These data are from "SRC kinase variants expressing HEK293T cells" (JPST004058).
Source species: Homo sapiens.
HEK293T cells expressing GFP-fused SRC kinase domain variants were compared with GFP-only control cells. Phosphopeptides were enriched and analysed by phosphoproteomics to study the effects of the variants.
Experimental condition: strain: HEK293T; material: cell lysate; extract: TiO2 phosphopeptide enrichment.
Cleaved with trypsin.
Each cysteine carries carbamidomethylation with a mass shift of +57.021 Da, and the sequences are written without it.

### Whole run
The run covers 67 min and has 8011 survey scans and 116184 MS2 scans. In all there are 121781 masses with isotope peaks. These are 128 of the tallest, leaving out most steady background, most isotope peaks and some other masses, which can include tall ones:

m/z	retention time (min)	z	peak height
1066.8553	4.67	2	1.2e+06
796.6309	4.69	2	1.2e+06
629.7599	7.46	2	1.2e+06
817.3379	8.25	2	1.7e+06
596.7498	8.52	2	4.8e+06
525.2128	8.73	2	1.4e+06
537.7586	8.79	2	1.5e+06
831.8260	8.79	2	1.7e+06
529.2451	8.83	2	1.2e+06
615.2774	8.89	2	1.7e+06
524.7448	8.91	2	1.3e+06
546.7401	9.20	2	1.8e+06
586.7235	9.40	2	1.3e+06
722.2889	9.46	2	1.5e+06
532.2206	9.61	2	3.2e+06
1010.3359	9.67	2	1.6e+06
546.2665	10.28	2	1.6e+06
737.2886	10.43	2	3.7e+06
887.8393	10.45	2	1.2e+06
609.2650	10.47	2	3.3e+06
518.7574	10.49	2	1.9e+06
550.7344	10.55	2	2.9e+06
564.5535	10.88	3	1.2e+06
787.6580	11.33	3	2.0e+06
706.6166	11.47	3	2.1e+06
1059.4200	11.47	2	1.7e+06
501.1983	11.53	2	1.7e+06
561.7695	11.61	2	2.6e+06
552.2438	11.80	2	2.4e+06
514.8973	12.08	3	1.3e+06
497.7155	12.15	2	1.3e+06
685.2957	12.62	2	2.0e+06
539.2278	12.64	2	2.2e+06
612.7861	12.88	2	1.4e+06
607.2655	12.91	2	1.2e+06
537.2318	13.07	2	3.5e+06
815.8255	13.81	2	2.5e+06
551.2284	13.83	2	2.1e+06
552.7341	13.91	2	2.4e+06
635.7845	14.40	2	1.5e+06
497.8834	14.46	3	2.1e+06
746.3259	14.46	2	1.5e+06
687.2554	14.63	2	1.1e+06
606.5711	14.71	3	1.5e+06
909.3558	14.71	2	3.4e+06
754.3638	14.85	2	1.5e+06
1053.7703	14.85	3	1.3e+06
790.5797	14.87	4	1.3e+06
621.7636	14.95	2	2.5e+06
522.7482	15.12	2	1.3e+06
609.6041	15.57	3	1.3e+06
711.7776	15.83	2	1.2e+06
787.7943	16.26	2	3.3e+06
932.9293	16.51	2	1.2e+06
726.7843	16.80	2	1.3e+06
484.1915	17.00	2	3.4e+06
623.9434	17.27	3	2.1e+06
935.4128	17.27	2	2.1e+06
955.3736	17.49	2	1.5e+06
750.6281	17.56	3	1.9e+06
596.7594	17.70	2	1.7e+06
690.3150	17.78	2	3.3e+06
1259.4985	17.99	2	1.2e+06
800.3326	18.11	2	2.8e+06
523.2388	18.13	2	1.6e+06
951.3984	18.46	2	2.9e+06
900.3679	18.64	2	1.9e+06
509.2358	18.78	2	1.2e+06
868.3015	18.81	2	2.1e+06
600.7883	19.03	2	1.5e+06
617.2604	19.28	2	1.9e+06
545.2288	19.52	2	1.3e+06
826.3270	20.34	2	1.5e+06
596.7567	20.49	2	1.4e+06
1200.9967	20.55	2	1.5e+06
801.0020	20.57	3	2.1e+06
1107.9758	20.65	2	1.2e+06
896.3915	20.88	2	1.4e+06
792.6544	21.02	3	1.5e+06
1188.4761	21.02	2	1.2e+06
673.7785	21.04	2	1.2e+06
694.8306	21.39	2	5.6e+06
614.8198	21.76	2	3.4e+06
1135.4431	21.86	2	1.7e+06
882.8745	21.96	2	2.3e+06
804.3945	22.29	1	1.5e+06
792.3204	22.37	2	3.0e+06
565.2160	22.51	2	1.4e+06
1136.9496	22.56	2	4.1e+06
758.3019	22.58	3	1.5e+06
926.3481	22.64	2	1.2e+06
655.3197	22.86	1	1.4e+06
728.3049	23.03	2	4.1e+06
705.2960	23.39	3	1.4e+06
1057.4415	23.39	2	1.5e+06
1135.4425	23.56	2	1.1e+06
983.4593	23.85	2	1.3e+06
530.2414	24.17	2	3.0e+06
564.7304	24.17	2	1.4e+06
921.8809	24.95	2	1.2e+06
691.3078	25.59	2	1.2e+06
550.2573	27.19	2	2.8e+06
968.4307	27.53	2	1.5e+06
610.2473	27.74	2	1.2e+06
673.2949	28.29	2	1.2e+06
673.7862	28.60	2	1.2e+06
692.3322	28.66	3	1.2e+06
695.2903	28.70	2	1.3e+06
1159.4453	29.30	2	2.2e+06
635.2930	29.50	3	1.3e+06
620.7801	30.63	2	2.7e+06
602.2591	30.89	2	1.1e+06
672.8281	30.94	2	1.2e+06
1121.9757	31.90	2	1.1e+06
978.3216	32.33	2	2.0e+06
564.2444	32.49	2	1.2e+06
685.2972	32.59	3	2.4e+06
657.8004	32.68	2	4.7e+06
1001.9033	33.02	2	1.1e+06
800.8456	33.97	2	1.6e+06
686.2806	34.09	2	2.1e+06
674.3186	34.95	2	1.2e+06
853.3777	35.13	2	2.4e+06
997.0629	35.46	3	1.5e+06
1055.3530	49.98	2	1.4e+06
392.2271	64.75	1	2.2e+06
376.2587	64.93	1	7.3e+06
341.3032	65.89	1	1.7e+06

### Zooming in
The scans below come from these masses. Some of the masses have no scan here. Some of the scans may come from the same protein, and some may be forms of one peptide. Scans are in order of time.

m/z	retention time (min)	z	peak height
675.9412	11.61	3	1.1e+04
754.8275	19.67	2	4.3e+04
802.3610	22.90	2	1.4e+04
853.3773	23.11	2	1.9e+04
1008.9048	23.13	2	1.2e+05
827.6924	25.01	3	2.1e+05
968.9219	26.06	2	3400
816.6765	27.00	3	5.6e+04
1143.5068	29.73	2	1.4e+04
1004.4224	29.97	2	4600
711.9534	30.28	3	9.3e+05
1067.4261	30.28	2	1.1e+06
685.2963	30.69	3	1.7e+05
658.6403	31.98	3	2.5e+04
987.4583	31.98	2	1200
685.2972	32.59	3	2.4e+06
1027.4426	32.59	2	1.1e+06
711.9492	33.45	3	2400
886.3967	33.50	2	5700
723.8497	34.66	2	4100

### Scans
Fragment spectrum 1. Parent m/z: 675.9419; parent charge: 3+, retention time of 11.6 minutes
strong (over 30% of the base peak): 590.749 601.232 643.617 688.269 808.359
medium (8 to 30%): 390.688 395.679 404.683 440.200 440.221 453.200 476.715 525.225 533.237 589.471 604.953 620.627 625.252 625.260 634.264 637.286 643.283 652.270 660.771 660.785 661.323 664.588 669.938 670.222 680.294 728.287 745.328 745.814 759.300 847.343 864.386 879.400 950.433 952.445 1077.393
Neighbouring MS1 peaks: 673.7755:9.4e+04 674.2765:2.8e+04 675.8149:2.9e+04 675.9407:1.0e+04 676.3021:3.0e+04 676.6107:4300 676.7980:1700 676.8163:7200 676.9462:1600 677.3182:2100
What each peak is:
y5	601.232
y6	688.269
y7	759.300
b6	680.294
b7	808.359
b7++	404.683
b8	879.400
b8++	440.200
b9	950.433
b10++	533.237
b11++	590.749
b12++	634.264
y7-H3PO4	661.323
y11-H3PO4++	525.225
b7-H2O++	395.679
b12-H2O++	625.260
b13-H2O++	660.771
precursor-H3PO4+++	643.283
precursor-H2O+++	669.938
precursor-H3PO4+++ isotope	643.617
Putative peptide: YRGDTSQAADDSASTTGS[Phospho]R (possible, 60%); else YRGDTSQAADDSASTT[Phospho]GSR (unlikely, 20%); else YRGDTSQAADDSAST[Phospho]TGSR (unlikely, 10%)
Localization is not certain.
Protein: Zinc finger and BTB domain-containing protein 1 (ZBTB1, Q9Y2K1)

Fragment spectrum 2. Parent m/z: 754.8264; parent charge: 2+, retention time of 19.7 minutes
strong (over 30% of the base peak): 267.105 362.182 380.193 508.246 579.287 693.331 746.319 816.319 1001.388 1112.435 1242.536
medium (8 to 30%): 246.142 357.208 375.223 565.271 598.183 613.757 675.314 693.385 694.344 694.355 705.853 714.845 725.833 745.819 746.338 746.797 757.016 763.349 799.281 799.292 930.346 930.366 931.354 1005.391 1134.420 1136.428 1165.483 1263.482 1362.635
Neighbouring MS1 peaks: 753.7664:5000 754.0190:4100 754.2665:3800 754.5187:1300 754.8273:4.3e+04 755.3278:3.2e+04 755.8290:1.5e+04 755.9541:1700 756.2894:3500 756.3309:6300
What each peak is:
y6	1001.388
y8	1242.536
b2	267.105
b3	380.193
b4	508.246
y7-NH3	1112.435
b3-H2O	362.182
precursor-H2O++	745.819
precursor-NH3++	746.319
Putative peptide: HELQRFY[Phospho]S[Phospho]LR (probable, 90%)
Protein: Sorting nexin-29 (SNX29, Q8TEQ0)

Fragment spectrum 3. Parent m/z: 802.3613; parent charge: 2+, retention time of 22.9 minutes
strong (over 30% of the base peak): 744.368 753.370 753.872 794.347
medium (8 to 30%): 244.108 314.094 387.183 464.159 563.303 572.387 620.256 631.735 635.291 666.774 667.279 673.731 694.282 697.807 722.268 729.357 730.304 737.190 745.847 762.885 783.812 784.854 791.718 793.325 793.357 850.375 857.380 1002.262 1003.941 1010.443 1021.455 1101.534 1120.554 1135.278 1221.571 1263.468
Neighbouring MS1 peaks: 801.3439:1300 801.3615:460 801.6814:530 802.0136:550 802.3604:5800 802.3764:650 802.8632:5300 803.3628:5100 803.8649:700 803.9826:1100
What each peak is:
y9	1021.455
y10	1120.554
y11	1221.571
y3-H2O	387.183
b6-H2O	694.282
b11-H3PO4	1101.534
precursor-H3PO4++	753.370
precursor-H2O++	793.357
precursor-H3PO4++ isotope	753.872
Putative peptide: KSS[Phospho]TVESEIASEEK (possible, 45%); else KS[Phospho]STVESEIASEEK (unlikely, 35%); else KSST[Phospho]VESEIASEEK (unlikely, 10%)
Localization is not certain.
Protein: Zinc finger and BTB domain-containing protein 1 (ZBTB1, Q9Y2K1)

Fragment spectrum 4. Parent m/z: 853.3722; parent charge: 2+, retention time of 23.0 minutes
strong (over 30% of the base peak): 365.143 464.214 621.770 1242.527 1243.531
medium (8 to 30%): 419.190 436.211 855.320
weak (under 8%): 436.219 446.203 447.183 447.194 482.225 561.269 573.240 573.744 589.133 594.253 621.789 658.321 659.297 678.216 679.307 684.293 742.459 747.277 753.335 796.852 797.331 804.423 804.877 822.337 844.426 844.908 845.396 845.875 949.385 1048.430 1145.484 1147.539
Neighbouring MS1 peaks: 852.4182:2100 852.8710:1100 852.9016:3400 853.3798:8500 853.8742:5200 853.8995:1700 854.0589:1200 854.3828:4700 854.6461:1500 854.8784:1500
What each peak is:
y6	822.337
y8	1048.430
y9	1145.484
y9++	573.240
y10	1242.527
y10++	621.770
b3	365.143
b4	464.214
b5	561.269
b6	658.321
b4-H2O	446.203
b4-NH3	447.183
a4	436.219
y10 isotope	1243.531
Putative peptide: SNYVPPPETY[Phospho]TTEK (probable, 90%)
Protein: UPF0690 protein C1orf52 (C1orf52, Q8N6N3)

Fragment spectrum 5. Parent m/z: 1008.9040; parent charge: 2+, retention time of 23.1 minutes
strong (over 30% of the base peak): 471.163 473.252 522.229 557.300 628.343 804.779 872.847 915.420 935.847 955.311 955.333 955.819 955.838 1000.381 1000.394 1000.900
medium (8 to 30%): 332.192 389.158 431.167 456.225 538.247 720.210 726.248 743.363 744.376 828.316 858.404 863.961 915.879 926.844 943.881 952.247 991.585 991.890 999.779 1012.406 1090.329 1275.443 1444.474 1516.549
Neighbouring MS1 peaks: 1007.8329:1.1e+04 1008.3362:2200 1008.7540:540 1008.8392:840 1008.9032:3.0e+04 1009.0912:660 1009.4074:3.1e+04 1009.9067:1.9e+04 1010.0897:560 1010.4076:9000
What each peak is:
y3	332.192
y5	557.300
y6	628.343
y7	743.363
y8	858.404
y9	915.420
y13	1516.549
y16++	915.879
precursor-NH3++	1000.394
int NIY[Phospho]	471.163
precursor-NH3++ isotope	1000.900
Putative peptide: WSNIY[Phospho]EDNGDDAPQNAK (probable, 90%); else WS[Phospho]NIYEDNGDDAPQNAK (unlikely, 10%)
Localization is not certain.
Protein: UPF0690 protein C1orf52 (C1orf52, Q8N6N3)

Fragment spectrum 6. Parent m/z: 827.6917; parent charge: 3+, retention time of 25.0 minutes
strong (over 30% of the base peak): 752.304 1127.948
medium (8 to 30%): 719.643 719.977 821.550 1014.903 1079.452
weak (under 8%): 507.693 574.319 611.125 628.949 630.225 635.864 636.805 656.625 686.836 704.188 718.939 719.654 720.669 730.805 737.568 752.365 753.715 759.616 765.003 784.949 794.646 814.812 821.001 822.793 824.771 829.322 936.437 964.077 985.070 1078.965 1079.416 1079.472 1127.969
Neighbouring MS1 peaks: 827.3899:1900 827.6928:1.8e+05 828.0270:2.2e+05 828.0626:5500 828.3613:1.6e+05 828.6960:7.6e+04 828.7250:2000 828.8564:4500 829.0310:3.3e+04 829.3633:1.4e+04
What each peak is:
y17++	1014.903
y18++	1079.416
y19++	1127.948
y19+++	752.304
y19-H3PO4++	1078.965
y19-H3PO4++ isotope	1079.472
Putative peptide: LLPEGEETLESDDEKDEHTS[Phospho]K (unlikely, 30%); else LLPEGEETLES[Phospho]DDEKDEHTSK (unlikely, 15%); else LLPEGEETLESDDEKDEHT[Phospho]SK (unlikely, 10%); else other (possible, 45%)
Localization is not certain.
Protein: UPF0690 protein C1orf52 (C1orf52, Q8N6N3), if the peptide is right

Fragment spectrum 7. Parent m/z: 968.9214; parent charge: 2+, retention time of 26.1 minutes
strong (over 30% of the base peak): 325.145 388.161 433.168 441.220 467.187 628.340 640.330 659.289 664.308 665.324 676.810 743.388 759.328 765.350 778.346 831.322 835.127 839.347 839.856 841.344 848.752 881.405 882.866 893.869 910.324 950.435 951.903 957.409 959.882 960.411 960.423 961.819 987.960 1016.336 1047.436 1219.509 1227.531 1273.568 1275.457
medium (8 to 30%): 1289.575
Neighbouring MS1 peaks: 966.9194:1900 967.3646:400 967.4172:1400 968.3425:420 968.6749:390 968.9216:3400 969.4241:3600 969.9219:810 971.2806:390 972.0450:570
What each peak is:
y6	628.340
b3	388.161
b5	664.308
precursor-NH3++	960.411
Putative peptide: WSNIYEDNGDDAPQNAK (possible, 60%); else other (possible, 40%)
Protein: UPF0690 protein C1orf52 (C1orf52, Q8N6N3), if the peptide is right

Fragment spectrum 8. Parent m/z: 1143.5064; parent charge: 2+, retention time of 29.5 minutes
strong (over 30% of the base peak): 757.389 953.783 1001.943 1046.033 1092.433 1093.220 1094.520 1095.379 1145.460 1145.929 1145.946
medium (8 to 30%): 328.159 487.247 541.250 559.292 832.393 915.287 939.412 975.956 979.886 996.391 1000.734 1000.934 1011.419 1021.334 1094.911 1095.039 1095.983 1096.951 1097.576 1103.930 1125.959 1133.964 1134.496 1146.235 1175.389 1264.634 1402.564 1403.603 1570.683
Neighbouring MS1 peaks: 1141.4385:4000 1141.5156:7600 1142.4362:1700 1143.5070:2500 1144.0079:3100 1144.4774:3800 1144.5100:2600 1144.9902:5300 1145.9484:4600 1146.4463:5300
What each peak is:
y5	559.292
y13	1570.683
b9	1011.419
precursor-H3PO4++	1094.520
precursor-H2O++	1134.496
Putative peptide: SDSQQAVKS[Phospho]PPLLES[Phospho]PDATR (possible, 40%); else S[Phospho]DSQQAVKSPPLLES[Phospho]PDATR (unlikely, 20%); else TGGGGS[Phospho]QGSFPGPRGSGSGASRER (unlikely, 5%); else other (unlikely, 35%)
Protein: Sorting nexin-17 (SNX17, Q15036), if the peptide is right

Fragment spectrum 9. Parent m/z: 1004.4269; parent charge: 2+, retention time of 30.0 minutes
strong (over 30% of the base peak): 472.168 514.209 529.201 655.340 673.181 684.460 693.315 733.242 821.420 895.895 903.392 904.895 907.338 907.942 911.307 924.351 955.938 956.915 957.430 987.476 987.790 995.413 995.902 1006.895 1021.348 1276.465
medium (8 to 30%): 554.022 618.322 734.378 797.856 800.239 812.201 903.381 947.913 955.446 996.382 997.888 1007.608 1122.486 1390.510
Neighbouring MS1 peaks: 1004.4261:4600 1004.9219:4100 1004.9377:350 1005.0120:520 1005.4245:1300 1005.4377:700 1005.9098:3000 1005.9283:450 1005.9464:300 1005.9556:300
What each peak is:
y5	618.322
y10	987.476
y18++	903.392
b5	472.168
b10	1021.348
b13	1276.465
b15	1390.510
precursor-H3PO4++	955.446
precursor-H2O++	995.413
precursor-NH3++	995.902
Putative peptide: SDPDGGDS[Phospho]PLPASGGPLTCK (probable, 85%); else other (unlikely, 15%)
Protein: Zinc finger protein 687 (ZNF687, Q8N1G0)

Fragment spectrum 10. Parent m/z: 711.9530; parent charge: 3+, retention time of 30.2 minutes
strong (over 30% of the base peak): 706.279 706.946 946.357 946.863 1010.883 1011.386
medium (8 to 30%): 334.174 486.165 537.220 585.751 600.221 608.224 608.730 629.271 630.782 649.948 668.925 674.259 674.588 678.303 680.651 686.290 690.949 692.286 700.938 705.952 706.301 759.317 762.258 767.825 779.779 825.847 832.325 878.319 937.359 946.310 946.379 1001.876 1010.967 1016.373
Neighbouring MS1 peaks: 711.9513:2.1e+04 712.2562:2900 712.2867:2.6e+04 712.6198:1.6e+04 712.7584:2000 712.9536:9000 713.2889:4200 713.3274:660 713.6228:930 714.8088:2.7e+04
What each peak is:
y9++	585.751
y10++	629.271
y11++	686.290
y12++	767.825
y14++	946.357
y15++	1010.883
y15+++	674.259
b3	486.165
b9++	608.224
y12-NH3++	759.317
y14-H2O++	937.359
y15-H2O++	1001.876
precursor-H2O+++	705.952
precursor-NH3+++	706.279
y15+++ isotope	674.588
y14++ isotope	946.863
y15++ isotope	1011.386
Putative peptide: LEY[Phospho]NYNSHNVY[Phospho]IMADK (confident, 98%)
Protein: Green fluorescent protein (GFP, P42212, Aequorea victoria)

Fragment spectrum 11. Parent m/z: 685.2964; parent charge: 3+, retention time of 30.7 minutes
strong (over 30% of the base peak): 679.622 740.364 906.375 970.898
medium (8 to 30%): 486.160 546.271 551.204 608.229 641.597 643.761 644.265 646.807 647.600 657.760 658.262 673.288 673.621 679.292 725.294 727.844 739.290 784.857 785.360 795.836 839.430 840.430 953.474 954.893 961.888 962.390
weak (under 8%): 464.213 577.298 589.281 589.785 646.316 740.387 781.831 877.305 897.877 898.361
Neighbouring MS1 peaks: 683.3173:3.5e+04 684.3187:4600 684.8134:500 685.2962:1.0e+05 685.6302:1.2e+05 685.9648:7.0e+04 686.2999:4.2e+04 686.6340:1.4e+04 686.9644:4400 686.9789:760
Compared with scan 10, this peptide measures about 79.97 Da lighter. Shared peaks include scan 10's b3 and b9++. Moved by the same mass, divided by the ion's charge: scan 10's y10++ to 589.281, y11++ to 646.316, y12++ to 727.844, y14++ to 906.375, y15++ to 970.898.
What each peak is:
y4	464.213
y5	577.298
y6	740.364
y7	839.430
y8	953.474
y10++	589.281
y11++	646.316
y12++	727.844
y13++	784.857
y14++	906.375
y15++	970.898
y15+++	647.600
b3	486.160
b6	877.305
b8++	551.204
b9++	608.229
b10++	657.760
b11++	739.290
b12++	795.836
y14-NH3++	897.877
y15-H2O++	961.888
y15-NH3++	962.390
precursor-H2O+++	679.292
precursor-NH3+++	679.622
y10++ isotope	589.785
b10++ isotope	658.262
y13++ isotope	785.360
Putative peptide: LEY[Phospho]NYNSHNVYIMADK (confident, 99%)
Protein: Green fluorescent protein (GFP, P42212, Aequorea victoria)

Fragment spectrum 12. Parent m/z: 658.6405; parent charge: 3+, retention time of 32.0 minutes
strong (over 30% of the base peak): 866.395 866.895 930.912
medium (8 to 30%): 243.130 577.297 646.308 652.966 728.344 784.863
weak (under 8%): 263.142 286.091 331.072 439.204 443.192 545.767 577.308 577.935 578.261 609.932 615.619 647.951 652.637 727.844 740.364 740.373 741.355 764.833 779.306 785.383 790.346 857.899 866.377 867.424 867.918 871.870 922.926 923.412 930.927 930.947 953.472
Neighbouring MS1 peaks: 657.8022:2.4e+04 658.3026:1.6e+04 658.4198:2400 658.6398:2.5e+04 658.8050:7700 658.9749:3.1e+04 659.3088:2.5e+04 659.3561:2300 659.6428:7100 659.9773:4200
Compared with scan 11, this peptide measures about 79.97 Da lighter. Shared peaks include that scan's y5, y6, y8, y11++, y12++ and y13++. Moved by the same mass, divided by the ion's charge: scan 11's y14++ to 866.395, y15++ to 930.912.
What each peak is:
y5	577.297
y6	740.364
y8	953.472
y9++	545.767
y11++	646.308
y12++	727.844
y13++	784.863
y14++	866.395
y14+++	577.935
y15++	930.912
b2	243.130
b7-H2O	866.377
precursor-H2O+++	652.637
precursor-NH3+++	652.966
y14++ isotope	866.895
Putative peptide: LEYNYNSHNVYIMADK (confident, 99%)
Protein: Green fluorescent protein (GFP, P42212, Aequorea victoria)

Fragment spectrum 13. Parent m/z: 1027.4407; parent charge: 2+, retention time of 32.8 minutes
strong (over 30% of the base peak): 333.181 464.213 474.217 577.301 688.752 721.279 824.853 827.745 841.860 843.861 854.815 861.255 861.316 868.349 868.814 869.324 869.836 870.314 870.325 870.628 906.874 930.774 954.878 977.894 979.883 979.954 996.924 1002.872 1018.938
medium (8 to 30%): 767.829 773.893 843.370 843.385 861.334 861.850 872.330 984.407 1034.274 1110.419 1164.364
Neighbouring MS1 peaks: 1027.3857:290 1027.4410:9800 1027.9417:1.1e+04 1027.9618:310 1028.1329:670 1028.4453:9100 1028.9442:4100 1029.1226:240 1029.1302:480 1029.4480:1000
Relative to scan 12, the neutral mass is about 79.97 Da heavier. Recurring here: scan 12's y5. Moved by the same mass, divided by the ion's charge: that scan's y12++ to 767.829, y13++ to 824.853.
What each peak is:
y3	333.181
y4	464.213
y5	577.301
y12++	767.829
y13++	824.853
precursor-NH3++	1018.938
Putative peptide: LEYNYNS[Phospho]HNVYIMADK (probable, 85%); else other (unlikely, 15%)
Protein: Green fluorescent protein (GFP, P42212, Aequorea victoria)

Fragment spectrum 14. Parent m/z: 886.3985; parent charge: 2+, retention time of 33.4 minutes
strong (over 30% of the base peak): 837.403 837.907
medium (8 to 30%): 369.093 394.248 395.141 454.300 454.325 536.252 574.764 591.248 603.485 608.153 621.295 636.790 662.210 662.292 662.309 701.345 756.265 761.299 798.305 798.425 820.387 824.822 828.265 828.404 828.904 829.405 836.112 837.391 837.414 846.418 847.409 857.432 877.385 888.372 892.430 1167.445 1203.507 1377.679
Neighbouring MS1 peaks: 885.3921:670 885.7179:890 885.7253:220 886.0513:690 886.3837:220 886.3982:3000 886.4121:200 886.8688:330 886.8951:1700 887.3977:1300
What each peak is:
y4	454.300
y5	621.295
y8	892.430
b3	395.141
b6	662.309
precursor-H3PO4++	837.403
precursor-H2O++	877.385
Putative peptide: RAS[Phospho]PGLSMPSSS[Phospho]PPIK (unlikely, 35%); else RAS[Phospho]PGLS[Phospho]MPSSSPPIK (unlikely, 25%); else RAS[Phospho]PGLSMPS[Phospho]SSPPIK (unlikely, 15%); else RAS[Phospho]PGLSMPSS[Phospho]SPPIK (unlikely, 10%); else other (unlikely, 15%)
Localization is not certain.
Protein: Krueppel-like factor 3 (KLF3, P57682)

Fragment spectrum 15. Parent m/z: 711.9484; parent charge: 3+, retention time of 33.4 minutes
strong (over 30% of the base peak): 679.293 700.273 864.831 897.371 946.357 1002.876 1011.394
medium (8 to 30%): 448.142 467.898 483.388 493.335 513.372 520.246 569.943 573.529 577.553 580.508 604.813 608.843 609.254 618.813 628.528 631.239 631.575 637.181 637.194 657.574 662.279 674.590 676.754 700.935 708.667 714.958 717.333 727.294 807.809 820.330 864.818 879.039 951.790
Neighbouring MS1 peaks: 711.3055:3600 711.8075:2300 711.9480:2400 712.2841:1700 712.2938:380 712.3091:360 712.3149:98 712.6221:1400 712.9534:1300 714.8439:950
Compared with scan 12, this peptide measures about 159.92 Da heavier. Shifted by that mass, divided by the ion's charge: that scan's y12++ to 807.809, y13++ to 864.831, y14++ to 946.357.
What each peak is:
y6	820.330
y12++	807.809
y13++	864.831
y14++	946.357
b4	520.246
precursor-H3PO4+++	679.293
Putative peptide: LEYNY[Phospho]NSHNVY[Phospho]IMADK (possible, 60%); else LEYNYNS[Phospho]HNVY[Phospho]IMADK (unlikely, 25%)
Localization is not certain.
Protein: Green fluorescent protein (GFP, P42212, Aequorea victoria)

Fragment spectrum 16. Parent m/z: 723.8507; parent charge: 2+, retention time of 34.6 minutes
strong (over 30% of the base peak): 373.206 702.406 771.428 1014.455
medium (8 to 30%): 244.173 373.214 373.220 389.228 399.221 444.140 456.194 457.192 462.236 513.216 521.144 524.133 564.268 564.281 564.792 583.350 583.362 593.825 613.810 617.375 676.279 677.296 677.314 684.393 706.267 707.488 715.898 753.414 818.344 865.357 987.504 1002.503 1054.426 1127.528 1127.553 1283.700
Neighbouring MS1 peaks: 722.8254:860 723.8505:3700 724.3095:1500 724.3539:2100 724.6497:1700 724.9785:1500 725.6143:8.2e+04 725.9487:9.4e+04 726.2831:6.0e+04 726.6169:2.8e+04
What each peak is:
y3	373.206
y5	583.350
y6	684.393
y7	771.428
y8	1014.455
y9	1127.528
y9++	564.268
y10++	613.810
b5	676.279
y7-H2O	753.414
int STPL	399.221
Putative peptide: YGVIY[Phospho]STPLPEK (confident, 99%)
Protein: Krueppel-like factor 3 (KLF3, P57682)

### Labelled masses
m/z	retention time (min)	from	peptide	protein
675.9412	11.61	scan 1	YRGDTSQAADDSASTTGS[Phospho]R (site uncertain)	ZBTB1
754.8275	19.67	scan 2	HELQRFY[Phospho]S[Phospho]LR	SNX29
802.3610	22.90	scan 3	KSS[Phospho]TVESEIASEEK (site uncertain)	ZBTB1
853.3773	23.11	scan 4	SNYVPPPETY[Phospho]TTEK	C1orf52
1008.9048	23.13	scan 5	WSNIY[Phospho]EDNGDDAPQNAK (site uncertain)	C1orf52
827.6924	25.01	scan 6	LLPEGEETLESDDEKDEHTS[Phospho]K (only a guess)	C1orf52, if the peptide is right
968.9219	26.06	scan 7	WSNIYEDNGDDAPQNAK (uncertain)	C1orf52, if the peptide is right
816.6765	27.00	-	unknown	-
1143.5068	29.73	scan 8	SDSQQAVKS[Phospho]PPLLES[Phospho]PDATR (only a guess)	SNX17, if the peptide is right
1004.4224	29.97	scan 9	SDPDGGDS[Phospho]PLPASGGPLTCK	ZNF687
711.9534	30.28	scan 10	LEY[Phospho]NYNSHNVY[Phospho]IMADK	GFP
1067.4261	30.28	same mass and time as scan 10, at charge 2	LEY[Phospho]NYNSHNVY[Phospho]IMADK	GFP
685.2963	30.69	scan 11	LEY[Phospho]NYNSHNVYIMADK	GFP
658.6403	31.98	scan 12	LEYNYNSHNVYIMADK	GFP
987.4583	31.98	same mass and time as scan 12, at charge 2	LEYNYNSHNVYIMADK	GFP
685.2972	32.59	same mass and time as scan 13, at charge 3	LEYNYNS[Phospho]HNVYIMADK	GFP
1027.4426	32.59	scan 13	LEYNYNS[Phospho]HNVYIMADK	GFP
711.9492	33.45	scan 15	LEYNY[Phospho]NSHNVY[Phospho]IMADK (site uncertain)	GFP
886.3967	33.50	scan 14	RAS[Phospho]PGLSMPSSS[Phospho]PPIK (site uncertain)	KLF3
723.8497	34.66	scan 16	YGVIY[Phospho]STPLPEK	KLF3

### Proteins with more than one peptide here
- Scans 1 and 3: 2 peptides of Zinc finger and BTB domain-containing protein 1 (ZBTB1, Q9Y2K1). These scans cover residues 284-316 of its 713 residues.
- Scans 4 and 5: 2 peptides of UPF0690 protein C1orf52 (C1orf52, Q8N6N3). These scans cover residues 102-115 and 128-144 of its 182 residues. Scans 6 and 7 may belong here too.
- Scans 14 and 16: 2 peptides of Krueppel-like factor 3 (KLF3, P57682). These scans cover residues 34-45 and 90-105 of its 345 residues.